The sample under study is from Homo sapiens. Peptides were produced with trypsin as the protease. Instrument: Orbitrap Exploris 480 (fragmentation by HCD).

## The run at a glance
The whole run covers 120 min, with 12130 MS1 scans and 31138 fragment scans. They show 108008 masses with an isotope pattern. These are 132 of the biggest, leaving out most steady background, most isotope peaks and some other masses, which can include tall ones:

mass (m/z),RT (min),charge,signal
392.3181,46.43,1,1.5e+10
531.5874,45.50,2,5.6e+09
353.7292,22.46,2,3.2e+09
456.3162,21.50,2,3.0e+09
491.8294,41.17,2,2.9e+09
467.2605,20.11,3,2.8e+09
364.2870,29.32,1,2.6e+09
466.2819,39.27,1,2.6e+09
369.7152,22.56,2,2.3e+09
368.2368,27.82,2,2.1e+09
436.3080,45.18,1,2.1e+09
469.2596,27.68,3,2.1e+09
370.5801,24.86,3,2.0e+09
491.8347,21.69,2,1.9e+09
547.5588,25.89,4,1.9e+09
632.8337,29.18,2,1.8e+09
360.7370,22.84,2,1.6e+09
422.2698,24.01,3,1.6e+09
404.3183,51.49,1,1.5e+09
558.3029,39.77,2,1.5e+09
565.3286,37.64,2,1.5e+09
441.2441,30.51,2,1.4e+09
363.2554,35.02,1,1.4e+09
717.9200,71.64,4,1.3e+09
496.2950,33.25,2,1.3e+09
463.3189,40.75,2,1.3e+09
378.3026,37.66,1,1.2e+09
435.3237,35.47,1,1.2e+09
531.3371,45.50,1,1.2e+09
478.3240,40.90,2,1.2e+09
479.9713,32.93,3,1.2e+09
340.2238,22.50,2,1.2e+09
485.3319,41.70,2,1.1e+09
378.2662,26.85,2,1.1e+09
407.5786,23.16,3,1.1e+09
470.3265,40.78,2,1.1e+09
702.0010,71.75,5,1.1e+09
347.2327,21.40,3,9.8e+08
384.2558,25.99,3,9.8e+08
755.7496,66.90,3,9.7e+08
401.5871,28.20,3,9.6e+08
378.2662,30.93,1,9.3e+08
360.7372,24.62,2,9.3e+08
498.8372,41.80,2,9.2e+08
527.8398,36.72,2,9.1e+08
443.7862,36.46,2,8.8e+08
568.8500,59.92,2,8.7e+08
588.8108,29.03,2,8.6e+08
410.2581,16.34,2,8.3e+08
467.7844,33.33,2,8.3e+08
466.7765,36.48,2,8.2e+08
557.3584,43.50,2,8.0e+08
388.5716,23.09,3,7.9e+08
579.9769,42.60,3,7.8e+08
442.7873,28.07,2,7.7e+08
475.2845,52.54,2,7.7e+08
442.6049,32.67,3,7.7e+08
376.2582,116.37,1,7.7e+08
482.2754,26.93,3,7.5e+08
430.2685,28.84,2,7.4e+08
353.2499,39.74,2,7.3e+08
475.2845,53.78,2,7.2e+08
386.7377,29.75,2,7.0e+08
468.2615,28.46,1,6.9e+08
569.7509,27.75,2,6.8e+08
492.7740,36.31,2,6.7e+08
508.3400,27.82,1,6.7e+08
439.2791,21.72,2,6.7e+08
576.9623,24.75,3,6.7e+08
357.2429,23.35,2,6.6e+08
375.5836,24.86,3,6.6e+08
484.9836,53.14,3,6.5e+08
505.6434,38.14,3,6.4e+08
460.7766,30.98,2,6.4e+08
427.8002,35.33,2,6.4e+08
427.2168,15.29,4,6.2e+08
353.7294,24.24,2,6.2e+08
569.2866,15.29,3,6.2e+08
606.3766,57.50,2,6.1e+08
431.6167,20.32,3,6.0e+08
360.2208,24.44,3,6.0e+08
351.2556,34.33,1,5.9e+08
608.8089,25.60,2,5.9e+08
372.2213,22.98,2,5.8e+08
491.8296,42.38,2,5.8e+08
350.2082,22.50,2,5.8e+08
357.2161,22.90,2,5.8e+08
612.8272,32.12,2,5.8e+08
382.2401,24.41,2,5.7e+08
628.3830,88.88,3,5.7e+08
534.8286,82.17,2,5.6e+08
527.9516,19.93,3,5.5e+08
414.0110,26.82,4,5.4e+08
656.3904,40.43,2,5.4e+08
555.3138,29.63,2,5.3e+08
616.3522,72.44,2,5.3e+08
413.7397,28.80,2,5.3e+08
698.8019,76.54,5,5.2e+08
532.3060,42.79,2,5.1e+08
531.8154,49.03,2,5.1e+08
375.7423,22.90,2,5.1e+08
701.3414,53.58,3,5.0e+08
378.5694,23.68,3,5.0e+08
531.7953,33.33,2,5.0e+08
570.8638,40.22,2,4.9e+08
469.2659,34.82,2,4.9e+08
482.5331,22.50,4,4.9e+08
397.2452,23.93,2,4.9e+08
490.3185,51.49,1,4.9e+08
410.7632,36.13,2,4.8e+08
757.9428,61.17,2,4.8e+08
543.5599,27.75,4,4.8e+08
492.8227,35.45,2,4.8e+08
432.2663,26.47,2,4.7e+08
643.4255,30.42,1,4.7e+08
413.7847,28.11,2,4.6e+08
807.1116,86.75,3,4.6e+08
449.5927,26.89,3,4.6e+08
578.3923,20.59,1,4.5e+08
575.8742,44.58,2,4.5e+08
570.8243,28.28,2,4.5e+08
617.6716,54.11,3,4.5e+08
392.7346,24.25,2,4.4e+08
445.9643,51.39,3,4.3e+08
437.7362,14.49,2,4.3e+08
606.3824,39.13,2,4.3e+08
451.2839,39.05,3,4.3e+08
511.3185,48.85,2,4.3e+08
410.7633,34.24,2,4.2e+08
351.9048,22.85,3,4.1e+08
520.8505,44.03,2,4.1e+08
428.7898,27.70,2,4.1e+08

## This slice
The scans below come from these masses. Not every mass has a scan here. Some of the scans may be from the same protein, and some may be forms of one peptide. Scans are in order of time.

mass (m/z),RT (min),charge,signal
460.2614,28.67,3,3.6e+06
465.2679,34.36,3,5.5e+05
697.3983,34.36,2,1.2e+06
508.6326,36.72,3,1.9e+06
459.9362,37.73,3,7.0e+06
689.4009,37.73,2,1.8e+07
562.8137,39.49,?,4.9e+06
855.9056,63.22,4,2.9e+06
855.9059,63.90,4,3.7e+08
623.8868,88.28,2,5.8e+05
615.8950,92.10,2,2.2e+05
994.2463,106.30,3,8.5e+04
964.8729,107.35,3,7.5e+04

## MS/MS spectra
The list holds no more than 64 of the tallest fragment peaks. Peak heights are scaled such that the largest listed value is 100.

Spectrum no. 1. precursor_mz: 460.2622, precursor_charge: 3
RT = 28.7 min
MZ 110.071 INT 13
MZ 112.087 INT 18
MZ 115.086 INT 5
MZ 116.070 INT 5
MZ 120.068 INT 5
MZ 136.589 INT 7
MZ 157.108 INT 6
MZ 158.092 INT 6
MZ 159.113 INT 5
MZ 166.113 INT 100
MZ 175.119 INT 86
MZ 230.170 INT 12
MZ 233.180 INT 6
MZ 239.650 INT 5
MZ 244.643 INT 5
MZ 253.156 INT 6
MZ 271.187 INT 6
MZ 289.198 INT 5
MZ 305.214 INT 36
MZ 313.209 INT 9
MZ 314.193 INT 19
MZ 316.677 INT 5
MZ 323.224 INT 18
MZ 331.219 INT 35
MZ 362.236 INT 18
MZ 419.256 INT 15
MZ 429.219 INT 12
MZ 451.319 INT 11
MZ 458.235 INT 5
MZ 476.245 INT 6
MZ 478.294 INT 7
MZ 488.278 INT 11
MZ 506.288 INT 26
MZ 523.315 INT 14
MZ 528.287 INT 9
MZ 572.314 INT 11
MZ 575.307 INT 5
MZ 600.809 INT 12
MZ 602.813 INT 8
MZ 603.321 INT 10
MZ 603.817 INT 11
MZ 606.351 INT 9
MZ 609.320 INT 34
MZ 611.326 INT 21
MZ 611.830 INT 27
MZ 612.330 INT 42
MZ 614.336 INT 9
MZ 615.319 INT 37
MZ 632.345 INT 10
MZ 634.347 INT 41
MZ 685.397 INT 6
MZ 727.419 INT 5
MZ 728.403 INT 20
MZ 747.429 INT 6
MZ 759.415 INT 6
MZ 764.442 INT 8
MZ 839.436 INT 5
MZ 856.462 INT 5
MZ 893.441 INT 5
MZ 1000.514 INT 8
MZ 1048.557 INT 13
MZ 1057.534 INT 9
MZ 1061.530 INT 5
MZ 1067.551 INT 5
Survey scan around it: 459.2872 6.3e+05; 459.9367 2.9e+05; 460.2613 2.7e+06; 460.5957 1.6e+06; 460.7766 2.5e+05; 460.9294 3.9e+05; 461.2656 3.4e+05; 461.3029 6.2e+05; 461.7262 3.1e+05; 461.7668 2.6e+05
Top hit: [+304.2071]-GGSQLSVDRR 99%
From: Peroxidasin homolog (PXDN, Q92626)
Ions assigned: y1 175.119, y2 331.219, y2²⁺ 166.113, y5 632.345, y5²⁺ 316.677, b1 362.236, b2 419.256, b3 506.288, b4 634.347, b5 747.429, b8 1048.557, y1-H2O 157.108, y1-NH3 158.092, y2-H2O 313.209, y2-NH3 314.193, y3-NH3 429.219, y4-NH3 528.287, y5-H2O 614.336, y5-NH3 615.319, y6-H2O 727.419, y6-NH3 728.403, y7-NH3 856.462, y9-NH3 1000.514, b3-H2O 488.278, a3 478.294, a4 606.351, SVDR internal 458.235, R-NH3 immonium 112.087, intact tag 305.214

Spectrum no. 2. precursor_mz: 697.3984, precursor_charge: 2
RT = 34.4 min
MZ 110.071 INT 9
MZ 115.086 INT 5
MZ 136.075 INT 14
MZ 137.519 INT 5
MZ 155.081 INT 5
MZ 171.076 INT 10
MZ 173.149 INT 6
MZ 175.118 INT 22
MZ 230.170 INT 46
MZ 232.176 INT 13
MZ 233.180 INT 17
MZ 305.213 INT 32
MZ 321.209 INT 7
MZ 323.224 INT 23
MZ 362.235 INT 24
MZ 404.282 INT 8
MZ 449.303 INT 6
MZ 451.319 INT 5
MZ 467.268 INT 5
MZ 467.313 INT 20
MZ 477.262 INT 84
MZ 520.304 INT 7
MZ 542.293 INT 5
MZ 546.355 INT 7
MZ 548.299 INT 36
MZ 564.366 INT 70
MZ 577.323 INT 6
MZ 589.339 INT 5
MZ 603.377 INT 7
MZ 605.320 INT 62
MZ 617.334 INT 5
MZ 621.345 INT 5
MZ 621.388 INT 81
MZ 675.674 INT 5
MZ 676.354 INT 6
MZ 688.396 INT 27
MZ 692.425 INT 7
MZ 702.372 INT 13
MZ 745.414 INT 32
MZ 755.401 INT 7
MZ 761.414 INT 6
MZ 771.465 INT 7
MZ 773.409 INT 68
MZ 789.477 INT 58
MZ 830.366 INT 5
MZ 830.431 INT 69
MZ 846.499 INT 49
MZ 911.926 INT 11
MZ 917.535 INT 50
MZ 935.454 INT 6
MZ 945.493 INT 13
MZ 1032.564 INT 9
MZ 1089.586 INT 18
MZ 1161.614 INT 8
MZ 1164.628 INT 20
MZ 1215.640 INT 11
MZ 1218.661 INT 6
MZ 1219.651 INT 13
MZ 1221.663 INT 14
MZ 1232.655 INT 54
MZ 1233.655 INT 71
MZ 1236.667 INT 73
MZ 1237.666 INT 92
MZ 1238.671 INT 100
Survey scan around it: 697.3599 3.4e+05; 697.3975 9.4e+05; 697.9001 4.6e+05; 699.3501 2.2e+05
Top hit: [+304.2071]-GDAGPAGP[+15.9949]K[+304.2071] 90%
From: Collagen alpha-1(I) chain (COL1A1, P02452)
Ions assigned: y1 451.319, y2 564.366, y3 621.388, y4 692.425, y5 789.477, y6 846.499, y7 917.535, y8 1032.564, b1 362.235, b2 477.262, b3 548.299, b4 605.320, b5 702.372, b6 773.409, b7 830.431, y2-H2O 546.355, y3-H2O 603.377, b6-H2O 755.401, a3 520.304, a4 577.323, a6 745.414, p-H2O²⁺ 688.396, GP internal 155.081, GP[+15.9949] internal 171.076, intact tag 305.213

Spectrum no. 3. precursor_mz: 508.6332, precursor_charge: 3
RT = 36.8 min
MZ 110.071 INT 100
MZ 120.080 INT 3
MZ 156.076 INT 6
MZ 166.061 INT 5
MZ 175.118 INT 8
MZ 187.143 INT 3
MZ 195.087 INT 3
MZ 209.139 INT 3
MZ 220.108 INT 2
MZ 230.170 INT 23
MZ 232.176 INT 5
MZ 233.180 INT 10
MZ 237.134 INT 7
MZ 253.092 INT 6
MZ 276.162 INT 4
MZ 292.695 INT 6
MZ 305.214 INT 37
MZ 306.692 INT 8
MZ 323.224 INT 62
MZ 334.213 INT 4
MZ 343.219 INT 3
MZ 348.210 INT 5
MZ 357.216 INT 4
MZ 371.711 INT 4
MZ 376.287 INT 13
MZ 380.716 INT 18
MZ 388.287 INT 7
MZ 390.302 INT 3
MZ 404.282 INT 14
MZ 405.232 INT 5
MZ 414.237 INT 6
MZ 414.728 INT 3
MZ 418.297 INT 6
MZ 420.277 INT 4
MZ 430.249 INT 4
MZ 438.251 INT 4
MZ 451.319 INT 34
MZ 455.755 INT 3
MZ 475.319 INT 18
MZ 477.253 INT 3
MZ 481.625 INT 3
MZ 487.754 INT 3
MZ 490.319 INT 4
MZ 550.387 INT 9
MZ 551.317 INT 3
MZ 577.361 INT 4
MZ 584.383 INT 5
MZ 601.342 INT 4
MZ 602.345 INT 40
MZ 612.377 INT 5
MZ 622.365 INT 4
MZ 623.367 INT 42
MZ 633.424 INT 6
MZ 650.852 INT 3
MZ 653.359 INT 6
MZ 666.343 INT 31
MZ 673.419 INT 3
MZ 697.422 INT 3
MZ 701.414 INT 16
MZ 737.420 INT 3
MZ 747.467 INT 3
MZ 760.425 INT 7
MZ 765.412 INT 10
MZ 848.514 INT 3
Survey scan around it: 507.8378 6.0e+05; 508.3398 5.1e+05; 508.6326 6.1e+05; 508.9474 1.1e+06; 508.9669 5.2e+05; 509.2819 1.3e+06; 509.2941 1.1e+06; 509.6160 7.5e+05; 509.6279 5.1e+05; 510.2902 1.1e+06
Top hit: [+304.2071]-IGHTNM[+15.9949]VK[+304.2071] 99%
From: Ankyrin-1 (ANK1, P16157)
Ions assigned: y1 451.319, y2 550.387, y3 697.422, b1 418.297, b2 475.319, b3 612.377, b3²⁺ 306.692, b4²⁺ 357.216, b5²⁺ 414.237, b6²⁺ 487.754, y3-CH4SO 633.424, y4-CH4SO 747.467, y5-CH4SO 848.514, b4-H2O²⁺ 348.210, b5-H2O²⁺ 405.232, a1 390.302, a3 584.383, H immonium 110.071, intact tag 305.214
Likely co-fragmented peptide: [+304.2071]-VM[+15.9949]DVHDGK[+304.2071] [z=3] - b2 551.317, y3 623.367, b3 666.343, y4 760.425, b4 765.412

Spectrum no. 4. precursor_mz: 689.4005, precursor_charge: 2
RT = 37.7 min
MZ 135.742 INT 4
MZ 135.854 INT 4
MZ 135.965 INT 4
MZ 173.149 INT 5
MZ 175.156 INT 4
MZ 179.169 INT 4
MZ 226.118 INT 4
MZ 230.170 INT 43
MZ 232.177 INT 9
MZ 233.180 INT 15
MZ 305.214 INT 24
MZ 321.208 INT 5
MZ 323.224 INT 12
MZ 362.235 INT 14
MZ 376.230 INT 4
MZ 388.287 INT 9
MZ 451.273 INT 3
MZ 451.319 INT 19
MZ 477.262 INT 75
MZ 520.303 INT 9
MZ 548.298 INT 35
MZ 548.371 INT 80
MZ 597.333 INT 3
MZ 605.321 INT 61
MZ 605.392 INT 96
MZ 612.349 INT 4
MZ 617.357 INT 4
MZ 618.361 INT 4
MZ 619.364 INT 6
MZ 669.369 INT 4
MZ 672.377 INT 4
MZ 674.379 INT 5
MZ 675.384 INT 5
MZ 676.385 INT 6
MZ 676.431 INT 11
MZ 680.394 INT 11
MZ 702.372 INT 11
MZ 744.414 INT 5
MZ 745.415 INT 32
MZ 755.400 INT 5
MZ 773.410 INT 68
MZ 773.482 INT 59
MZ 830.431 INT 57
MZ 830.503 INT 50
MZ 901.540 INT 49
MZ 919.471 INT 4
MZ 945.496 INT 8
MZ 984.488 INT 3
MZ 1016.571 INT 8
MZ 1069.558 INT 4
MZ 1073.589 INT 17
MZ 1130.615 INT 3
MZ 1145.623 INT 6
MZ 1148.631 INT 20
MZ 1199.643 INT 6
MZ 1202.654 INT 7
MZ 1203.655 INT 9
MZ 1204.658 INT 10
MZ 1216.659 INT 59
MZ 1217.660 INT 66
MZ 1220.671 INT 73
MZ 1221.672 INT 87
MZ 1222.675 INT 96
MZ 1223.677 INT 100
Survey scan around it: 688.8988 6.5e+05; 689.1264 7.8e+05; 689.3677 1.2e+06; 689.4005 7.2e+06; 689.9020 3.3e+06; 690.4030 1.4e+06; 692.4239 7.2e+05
Against scan 2, the neutral mass is about 16.00 Da lighter. The peaks in common include scan 2's b1, b2, b3, b4, b5, b6, b7 and y1. Shifted by that mass: scan 2's y2 to 548.371, y3 to 605.392, y4 to 676.431, y5 to 773.482, y6 to 830.503.
Top hit: [+304.2071]-GDAGPAGPK[+304.2071] 99%
From: Collagen alpha-1(I) chain (COL1A1, P02452)
Ions assigned: y1 451.319, y2 548.371, y3 605.392, y4 676.431, y5 773.482, y6 830.503, y7 901.540, y7²⁺ 451.273, y8 1016.571, b1 362.235, b2 477.262, b3 548.298, b4 605.321, b5 702.372, b6 773.410, b7 830.431, b6-H2O 755.400, a3 520.303, a5 674.379, a6 745.415, p-H2O²⁺ 680.394, AGP internal 226.118, intact tag 305.214

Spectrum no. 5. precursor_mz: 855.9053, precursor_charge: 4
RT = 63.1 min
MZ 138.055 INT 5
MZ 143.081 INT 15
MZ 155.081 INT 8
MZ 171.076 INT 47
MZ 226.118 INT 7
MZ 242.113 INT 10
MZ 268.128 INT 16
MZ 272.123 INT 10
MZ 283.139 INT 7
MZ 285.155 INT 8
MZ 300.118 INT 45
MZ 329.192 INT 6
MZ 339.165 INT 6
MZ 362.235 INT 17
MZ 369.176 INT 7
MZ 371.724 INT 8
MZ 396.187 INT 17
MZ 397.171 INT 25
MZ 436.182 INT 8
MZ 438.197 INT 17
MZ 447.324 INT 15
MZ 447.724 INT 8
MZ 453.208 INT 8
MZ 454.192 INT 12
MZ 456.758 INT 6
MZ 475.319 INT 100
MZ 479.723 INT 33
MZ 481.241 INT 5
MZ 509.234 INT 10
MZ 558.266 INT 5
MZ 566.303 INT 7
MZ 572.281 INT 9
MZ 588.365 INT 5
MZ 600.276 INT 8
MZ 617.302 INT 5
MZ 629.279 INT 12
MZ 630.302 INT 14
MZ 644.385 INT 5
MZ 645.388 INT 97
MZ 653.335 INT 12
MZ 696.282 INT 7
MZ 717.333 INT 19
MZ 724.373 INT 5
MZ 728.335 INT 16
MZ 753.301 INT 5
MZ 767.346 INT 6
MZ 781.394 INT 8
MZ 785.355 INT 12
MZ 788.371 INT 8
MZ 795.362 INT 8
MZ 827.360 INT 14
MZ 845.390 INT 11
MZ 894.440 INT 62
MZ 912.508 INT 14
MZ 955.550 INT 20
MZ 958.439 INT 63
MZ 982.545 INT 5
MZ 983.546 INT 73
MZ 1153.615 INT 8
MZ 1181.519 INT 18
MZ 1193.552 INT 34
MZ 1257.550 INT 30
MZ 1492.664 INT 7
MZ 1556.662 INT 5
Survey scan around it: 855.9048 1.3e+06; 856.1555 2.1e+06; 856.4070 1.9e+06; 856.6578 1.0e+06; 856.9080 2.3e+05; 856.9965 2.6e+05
Top hit: [+304.2071]-GLP[+15.9949]GPP[+15.9949]GAP[+15.9949]GPQGFQGPP[+15.9949]GEP[+15.9949]GEP[+15.9949]GASGPM[+15.9949]GPR 60%; else [+304.2071]-GLP[+15.9949]GPP[+15.9949]GAP[+15.9949]GPQGFQGPP[+15.9949]GEP[+15.9949]GEP[+15.9949]GASGP[+15.9949]MGPR 10%; else anything else 30%
From: Collagen alpha-1(I) chain (COL1A1, P02452), if the peptide is right
Ions assigned (best match): y3 329.192, y6 630.302, y7 717.333, y8 788.371, y9 845.390, y10 958.439, y10²⁺ 479.723, y13 1257.550, y13²⁺ 629.279, y16 1556.662, y17²⁺ 827.360, b1 362.235, b2 475.319, b3 588.365, b4 645.388, b7 912.508, b8 983.546, b10 1153.615, y6-CH4SO 566.303, y7-CH4SO 653.335, y8-CH4SO 724.373, y9-CH4SO 781.394, y10-CH4SO 894.440, y10-CH4SO²⁺ 447.724, y13-CH4SO 1193.552, y16-CH4SO 1492.664, y17-CH4SO²⁺ 795.362, a2 447.324, a8 955.550, P[+15.9949]G-CO internal 143.081, GP internal 155.081, P[+15.9949]G internal 171.076, PQ internal 226.118, P[+15.9949]GA internal 242.113, P[+15.9949]GP internal 268.128, GPQ internal 283.139, P[+15.9949]GE internal 300.118, PP[+15.9949]GA internal 339.165, P[+15.9949]GPQ internal 396.187, PP[+15.9949]GE internal 397.171, P[+15.9949]GPP[+15.9949]G internal 438.197, P[+15.9949]GPQG internal 453.208, P[+15.9949]GPP[+15.9949]GA internal 509.234, PQGFQ internal 558.266, P[+15.9949]GPQGF internal 600.276

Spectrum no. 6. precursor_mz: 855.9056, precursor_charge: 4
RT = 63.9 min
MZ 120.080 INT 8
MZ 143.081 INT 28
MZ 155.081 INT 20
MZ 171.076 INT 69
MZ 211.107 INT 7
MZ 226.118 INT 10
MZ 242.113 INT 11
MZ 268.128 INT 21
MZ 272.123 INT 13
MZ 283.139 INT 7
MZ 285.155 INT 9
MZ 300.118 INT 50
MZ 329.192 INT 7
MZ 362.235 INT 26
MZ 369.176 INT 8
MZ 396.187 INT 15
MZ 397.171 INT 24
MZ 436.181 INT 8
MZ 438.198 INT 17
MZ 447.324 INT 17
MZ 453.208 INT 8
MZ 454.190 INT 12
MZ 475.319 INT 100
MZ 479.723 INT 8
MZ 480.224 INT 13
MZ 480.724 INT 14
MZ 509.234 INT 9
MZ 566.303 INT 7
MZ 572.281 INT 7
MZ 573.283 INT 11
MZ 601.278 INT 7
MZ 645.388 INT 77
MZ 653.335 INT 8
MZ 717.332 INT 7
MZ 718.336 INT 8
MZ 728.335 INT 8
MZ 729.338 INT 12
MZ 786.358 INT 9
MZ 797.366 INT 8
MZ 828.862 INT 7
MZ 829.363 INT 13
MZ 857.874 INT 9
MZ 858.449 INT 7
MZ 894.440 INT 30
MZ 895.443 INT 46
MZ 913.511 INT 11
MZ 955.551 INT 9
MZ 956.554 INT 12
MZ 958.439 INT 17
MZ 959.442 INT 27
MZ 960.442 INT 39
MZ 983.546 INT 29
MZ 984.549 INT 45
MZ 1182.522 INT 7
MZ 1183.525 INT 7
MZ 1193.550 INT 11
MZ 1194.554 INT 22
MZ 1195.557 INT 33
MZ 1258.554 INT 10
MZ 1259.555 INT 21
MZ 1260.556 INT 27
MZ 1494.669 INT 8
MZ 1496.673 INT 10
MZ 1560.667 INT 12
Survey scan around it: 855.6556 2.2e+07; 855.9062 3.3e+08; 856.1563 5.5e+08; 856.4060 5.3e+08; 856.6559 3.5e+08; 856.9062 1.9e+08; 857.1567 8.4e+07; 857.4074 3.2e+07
Top hit: [+304.2071]-GLP[+15.9949]GPP[+15.9949]GAP[+15.9949]GPQGFQGPP[+15.9949]GEP[+15.9949]GEP[+15.9949]GASGPM[+15.9949]GPR 30%; else anything else 70%
From: Collagen alpha-1(I) chain (COL1A1, P02452), if the peptide is right
Ions assigned: y3 329.192, y5 573.283, y7 717.332, y10 958.439, y10²⁺ 479.723, b1 362.235, b2 475.319, b4 645.388, b8 983.546, y6-CH4SO 566.303, y7-CH4SO 653.335, y10-CH4SO 894.440, y13-CH4SO 1193.550, a2 447.324, a8 955.551, P[+15.9949]GA internal 242.113, P[+15.9949]GP internal 268.128, GPQ internal 283.139, P[+15.9949]GE internal 300.118, P[+15.9949]GPQ internal 396.187, PP[+15.9949]GE internal 397.171, P[+15.9949]GPP[+15.9949]G internal 438.198, P[+15.9949]GPQG internal 453.208, P[+15.9949]GPP[+15.9949]GA internal 509.234, F immonium 120.080

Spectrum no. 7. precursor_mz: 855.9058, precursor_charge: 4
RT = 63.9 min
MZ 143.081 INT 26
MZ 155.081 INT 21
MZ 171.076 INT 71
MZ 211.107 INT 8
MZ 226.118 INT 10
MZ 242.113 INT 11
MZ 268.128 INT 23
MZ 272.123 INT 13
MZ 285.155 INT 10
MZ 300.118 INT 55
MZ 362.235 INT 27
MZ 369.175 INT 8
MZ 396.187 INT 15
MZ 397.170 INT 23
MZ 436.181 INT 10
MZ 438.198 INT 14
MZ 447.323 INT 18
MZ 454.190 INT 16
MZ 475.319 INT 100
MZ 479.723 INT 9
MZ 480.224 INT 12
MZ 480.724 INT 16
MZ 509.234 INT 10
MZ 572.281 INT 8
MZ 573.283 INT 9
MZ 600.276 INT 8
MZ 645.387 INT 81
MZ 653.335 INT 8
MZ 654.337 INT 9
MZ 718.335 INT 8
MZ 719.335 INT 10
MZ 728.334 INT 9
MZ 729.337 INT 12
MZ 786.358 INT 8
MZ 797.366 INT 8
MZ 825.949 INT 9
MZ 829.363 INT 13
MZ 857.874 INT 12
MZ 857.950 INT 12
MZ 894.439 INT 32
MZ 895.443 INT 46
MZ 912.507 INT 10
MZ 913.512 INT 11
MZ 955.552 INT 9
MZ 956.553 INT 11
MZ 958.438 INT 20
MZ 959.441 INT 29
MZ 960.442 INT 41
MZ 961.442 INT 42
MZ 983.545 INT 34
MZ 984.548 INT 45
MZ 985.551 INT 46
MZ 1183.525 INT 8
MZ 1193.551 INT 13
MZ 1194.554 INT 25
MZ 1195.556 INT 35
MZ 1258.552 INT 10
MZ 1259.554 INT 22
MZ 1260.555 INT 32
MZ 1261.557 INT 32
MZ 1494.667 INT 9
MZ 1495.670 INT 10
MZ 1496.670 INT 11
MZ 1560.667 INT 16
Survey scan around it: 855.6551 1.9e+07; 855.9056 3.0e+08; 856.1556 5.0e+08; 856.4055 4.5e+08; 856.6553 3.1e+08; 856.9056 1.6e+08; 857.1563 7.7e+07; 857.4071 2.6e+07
Top hit: [+304.2071]-GLP[+15.9949]GP[+15.9949]PGAP[+15.9949]GPQGFQGPP[+15.9949]GEP[+15.9949]GEP[+15.9949]GASGPM[+15.9949]GPR 20%; else [+304.2071]-GLP[+15.9949]GPP[+15.9949]GAP[+15.9949]GP[+15.9949]QGFQGPPGEP[+15.9949]GEP[+15.9949]GASGPM[+15.9949]GPR 15%; else anything else 65%
From: Collagen alpha-1(I) chain (COL1A1, P02452), if the peptide is right
Ions assigned (best match): y5 573.283, y10 958.438, y10²⁺ 479.723, b1 362.235, b2 475.319, b4 645.387, b7 912.507, b8 983.545, y7-CH4SO 653.335, y10-CH4SO 894.439, y13-CH4SO 1193.551, a2 447.323, a8 955.552, PGA internal 226.118, GAP[+15.9949] internal 242.113, GP[+15.9949]P internal 268.128, P[+15.9949]GE internal 300.118, P[+15.9949]GPQ internal 396.187, PP[+15.9949]GE internal 397.170, P[+15.9949]GP[+15.9949]PG internal 438.198, P[+15.9949]GP[+15.9949]PGA internal 509.234, P[+15.9949]GPQGF internal 600.276

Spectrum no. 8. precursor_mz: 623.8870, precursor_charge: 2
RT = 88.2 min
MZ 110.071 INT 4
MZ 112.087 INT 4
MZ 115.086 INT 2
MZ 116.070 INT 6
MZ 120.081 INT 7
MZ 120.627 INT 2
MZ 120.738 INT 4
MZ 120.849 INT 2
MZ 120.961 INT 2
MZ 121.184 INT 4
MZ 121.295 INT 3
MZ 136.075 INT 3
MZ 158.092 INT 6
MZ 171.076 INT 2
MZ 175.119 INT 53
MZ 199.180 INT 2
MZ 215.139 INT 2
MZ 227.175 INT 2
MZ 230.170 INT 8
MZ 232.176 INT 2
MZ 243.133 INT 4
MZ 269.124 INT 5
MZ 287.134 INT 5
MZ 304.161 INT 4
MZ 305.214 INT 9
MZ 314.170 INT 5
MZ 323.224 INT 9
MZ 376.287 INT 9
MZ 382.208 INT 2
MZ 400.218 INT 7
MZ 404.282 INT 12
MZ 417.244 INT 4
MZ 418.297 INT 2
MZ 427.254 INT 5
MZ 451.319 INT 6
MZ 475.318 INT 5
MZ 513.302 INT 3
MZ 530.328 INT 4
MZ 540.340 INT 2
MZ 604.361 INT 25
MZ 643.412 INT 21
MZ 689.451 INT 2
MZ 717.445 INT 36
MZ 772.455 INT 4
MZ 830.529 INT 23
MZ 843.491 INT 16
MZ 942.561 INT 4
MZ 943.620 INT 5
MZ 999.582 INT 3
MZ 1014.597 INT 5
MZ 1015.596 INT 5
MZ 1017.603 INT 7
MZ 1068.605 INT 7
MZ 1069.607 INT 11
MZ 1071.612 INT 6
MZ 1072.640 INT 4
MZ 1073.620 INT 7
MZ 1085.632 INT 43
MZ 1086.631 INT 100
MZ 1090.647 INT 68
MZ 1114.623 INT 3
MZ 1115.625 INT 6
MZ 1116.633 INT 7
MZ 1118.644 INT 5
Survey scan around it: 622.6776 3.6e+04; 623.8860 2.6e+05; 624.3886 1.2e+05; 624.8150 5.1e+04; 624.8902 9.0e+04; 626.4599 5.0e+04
Top hit: [+304.2071]-VAELLLER 99%
From: Ankyrin-1 (ANK1, P16157) (or a close relative)
Ions assigned: y1 175.119, y2 304.161, y3 417.244, y4 530.328, y5 643.412, y6 772.455, y7 843.491, b1 404.282, b2 475.318, b3 604.361, b4 717.445, b5 830.529, b6 943.620, y1-NH3 158.092, y2-NH3 287.134, y3-NH3 400.218, y4-NH3 513.302, a1 376.287, a4 689.451, AEL internal 314.170, AELL internal 427.254, R-NH3 immonium 112.087, intact tag 305.214

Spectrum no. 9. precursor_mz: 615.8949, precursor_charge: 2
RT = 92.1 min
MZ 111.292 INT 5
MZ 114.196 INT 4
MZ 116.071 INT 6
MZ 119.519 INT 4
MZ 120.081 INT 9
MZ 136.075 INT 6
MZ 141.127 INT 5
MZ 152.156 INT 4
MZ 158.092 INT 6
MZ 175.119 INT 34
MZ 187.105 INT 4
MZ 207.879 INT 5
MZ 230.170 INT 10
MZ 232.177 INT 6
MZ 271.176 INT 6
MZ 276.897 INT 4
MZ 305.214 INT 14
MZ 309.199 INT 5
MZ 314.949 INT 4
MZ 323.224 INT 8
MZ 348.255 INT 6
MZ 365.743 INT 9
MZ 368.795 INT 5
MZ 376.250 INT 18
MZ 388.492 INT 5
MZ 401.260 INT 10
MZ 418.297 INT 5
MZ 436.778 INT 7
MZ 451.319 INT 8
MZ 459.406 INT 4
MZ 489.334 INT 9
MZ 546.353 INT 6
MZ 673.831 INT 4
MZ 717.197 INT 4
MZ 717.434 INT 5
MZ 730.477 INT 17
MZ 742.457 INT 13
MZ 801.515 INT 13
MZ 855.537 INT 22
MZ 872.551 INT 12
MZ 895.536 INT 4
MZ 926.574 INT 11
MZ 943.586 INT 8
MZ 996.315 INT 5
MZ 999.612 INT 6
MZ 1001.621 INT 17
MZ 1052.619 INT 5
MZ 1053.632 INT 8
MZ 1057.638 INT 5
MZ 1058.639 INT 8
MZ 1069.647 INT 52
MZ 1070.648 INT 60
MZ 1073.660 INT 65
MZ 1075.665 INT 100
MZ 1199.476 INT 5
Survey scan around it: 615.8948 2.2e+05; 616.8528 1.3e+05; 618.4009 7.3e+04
Top hit: [+304.2071]-ALGALAAALR 99%
From: 2'-5'-oligoadenylate synthase 3 (OAS3, Q9Y6K5)
Ions assigned: y1 175.119, y8 742.457, y9 855.537, b1 376.250, b2 489.334, b3 546.353, b5 730.477, b6 801.515, b7 872.551, b8 943.586, y1-NH3 158.092, y2-NH3 271.176, a1 348.255, intact tag 305.214

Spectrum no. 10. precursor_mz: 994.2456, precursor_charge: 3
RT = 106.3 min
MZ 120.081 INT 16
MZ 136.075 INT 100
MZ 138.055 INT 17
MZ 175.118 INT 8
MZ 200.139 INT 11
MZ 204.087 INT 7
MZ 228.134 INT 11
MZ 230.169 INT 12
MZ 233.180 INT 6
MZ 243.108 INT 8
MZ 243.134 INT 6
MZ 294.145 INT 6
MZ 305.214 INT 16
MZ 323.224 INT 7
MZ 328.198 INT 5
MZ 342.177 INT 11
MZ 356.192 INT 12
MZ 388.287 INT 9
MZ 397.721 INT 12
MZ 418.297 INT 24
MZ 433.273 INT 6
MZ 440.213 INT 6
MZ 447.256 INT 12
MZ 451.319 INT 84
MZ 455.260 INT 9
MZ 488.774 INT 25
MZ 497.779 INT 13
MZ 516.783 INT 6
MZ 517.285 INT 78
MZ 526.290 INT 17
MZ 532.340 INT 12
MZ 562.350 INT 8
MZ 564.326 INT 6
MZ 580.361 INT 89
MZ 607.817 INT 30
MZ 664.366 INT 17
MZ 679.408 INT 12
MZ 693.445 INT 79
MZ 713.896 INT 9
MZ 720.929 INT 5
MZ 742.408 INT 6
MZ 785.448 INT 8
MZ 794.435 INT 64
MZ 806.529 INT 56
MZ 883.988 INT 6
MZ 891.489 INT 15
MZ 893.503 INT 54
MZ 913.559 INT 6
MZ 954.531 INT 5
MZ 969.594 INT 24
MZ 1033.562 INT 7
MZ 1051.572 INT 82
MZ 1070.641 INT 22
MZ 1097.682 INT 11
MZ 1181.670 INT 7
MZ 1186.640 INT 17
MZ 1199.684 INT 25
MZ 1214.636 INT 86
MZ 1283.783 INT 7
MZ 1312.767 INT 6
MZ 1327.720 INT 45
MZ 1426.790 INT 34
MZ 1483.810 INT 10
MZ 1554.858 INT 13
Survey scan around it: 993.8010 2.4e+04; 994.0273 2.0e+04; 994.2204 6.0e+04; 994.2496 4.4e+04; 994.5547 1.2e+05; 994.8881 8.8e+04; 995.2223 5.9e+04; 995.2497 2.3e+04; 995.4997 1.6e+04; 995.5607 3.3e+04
Top hit: [+304.2071]-IRVENPNSLLEQSVALLNLWVIR 90%
From: Ankyrin-1 (ANK1, P16157)
Ions assigned: y1 175.118, y7 913.559, y9 1097.682, y11 1283.783, b1 418.297, b7²⁺ 564.326, b10²⁺ 720.929, b11²⁺ 785.448, b13-H2O²⁺ 883.988, intact tag 305.214
Likely co-fragmented peptide: [+304.2071]-INFDVTGYIVGANIETYLLEK[+304.2071] [z=3] - y1 451.319, b2 532.340, y2 580.361, b3 679.408, y3 693.445, b4 794.435, y4 806.529, b5 893.503, y5 969.594, b7 1051.572, y6 1070.641, y7 1199.684, b8 1214.636, y8 1312.767, b9 1327.720, b10 1426.790, b11 1483.810, y11 1554.858

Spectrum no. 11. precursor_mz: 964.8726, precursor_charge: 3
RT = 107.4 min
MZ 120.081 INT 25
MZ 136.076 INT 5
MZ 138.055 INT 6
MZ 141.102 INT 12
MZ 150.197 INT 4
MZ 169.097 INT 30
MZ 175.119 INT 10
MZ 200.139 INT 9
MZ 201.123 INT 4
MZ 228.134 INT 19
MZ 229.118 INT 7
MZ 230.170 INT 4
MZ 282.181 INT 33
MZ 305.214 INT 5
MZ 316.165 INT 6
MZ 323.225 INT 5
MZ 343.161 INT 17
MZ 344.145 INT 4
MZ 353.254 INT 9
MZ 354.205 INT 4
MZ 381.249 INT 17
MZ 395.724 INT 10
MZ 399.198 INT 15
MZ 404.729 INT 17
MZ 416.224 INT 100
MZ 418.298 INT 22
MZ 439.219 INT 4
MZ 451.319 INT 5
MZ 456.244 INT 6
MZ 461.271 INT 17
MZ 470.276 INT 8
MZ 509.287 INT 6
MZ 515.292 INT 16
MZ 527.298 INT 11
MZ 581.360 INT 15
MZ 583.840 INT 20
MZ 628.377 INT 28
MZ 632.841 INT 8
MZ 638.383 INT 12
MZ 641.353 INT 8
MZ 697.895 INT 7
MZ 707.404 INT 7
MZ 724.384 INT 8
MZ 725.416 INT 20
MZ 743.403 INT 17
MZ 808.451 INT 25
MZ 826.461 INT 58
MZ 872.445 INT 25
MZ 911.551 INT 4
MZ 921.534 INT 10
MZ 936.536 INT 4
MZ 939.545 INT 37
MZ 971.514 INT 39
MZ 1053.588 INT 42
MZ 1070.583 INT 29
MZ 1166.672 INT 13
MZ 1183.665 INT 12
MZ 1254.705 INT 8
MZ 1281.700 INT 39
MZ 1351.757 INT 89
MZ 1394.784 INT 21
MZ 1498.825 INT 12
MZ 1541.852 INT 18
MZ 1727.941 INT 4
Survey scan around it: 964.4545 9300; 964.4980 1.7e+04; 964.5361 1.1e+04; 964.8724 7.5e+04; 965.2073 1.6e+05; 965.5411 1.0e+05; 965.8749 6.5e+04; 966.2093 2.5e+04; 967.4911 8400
Top hit: [+304.2071]-LYGSTLNIDLFPALVVEDLVPGSR 99%
From: Peroxidasin homolog (PXDN, Q92626)
Ions assigned: y1 175.119, y4 416.224, y5 515.292, y6 628.377, y7 743.403, y8 872.445, y9 971.514, y10 1070.583, y11 1183.665, y12 1254.705, y13 1351.757, y14 1498.825, b1 418.298, b2 581.360, b3 638.383, b4 725.416, b5 826.461, b6 939.545, b7 1053.588, b8 1166.672, b9 1281.700, b10 1394.784, b11 1541.852, y4-NH3 399.198, b4-H2O 707.404, b5-H2O 808.451, b6-H2O 921.534, a6 911.551, PA-CO internal 141.102, PA internal 169.097, LN-CO internal 200.139, ID-CO internal 201.123, LN internal 228.134, ID internal 229.118, PAL internal 282.181, FPA internal 316.165, NID internal 343.161, VED internal 344.145, PALV internal 381.249, LNID internal 456.244, F immonium 120.081, Y immonium 136.076, intact tag 305.214

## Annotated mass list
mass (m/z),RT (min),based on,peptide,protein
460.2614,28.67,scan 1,[+304.2071]-GGSQLSVDRR,PXDN
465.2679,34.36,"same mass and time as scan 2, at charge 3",[+304.2071]-GDAGPAGP[+15.9949]K[+304.2071],COL1A1
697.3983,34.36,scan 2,[+304.2071]-GDAGPAGP[+15.9949]K[+304.2071],COL1A1
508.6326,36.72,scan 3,[+304.2071]-IGHTNM[+15.9949]VK[+304.2071],ANK1
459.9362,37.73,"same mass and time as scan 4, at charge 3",[+304.2071]-GDAGPAGPK[+304.2071],COL1A1
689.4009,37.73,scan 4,[+304.2071]-GDAGPAGPK[+304.2071],COL1A1
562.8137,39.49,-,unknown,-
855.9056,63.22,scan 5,[+304.2071]-GLP[+15.9949]GPP[+15.9949]GAP[+15.9949]GPQGFQGPP[+15.9949]GEP[+15.9949]GEP[+15.9949]GASGPM[+15.9949]GPR (uncertain),"COL1A1, if the peptide is right"
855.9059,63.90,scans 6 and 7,[+304.2071]-GLP[+15.9949]GPP[+15.9949]GAP[+15.9949]GPQGFQGPP[+15.9949]GEP[+15.9949]GEP[+15.9949]GASGPM[+15.9949]GPR (only a guess),"COL1A1, if the peptide is right"
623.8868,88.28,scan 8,[+304.2071]-VAELLLER,ANK1 (or a close relative)
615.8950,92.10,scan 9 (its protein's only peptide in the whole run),[+304.2071]-ALGALAAALR,OAS3 (rests on one peptide)
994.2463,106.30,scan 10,[+304.2071]-IRVENPNSLLEQSVALLNLWVIR,ANK1
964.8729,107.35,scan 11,[+304.2071]-LYGSTLNIDLFPALVVEDLVPGSR,PXDN

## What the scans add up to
- Scans 1 and 11: 2 peptides of Peroxidasin homolog (PXDN, Q92626). These scans cover residues 469-478 and 1204-1227 of its 1479 residues.
- Scans 3, 8 and 10: 3 peptides of Ankyrin-1 (ANK1, P16157). These scans cover residues 480-487, 551-558 and 1435-1457 of its 1881 residues. 1 of the peptides could also come from a close relative.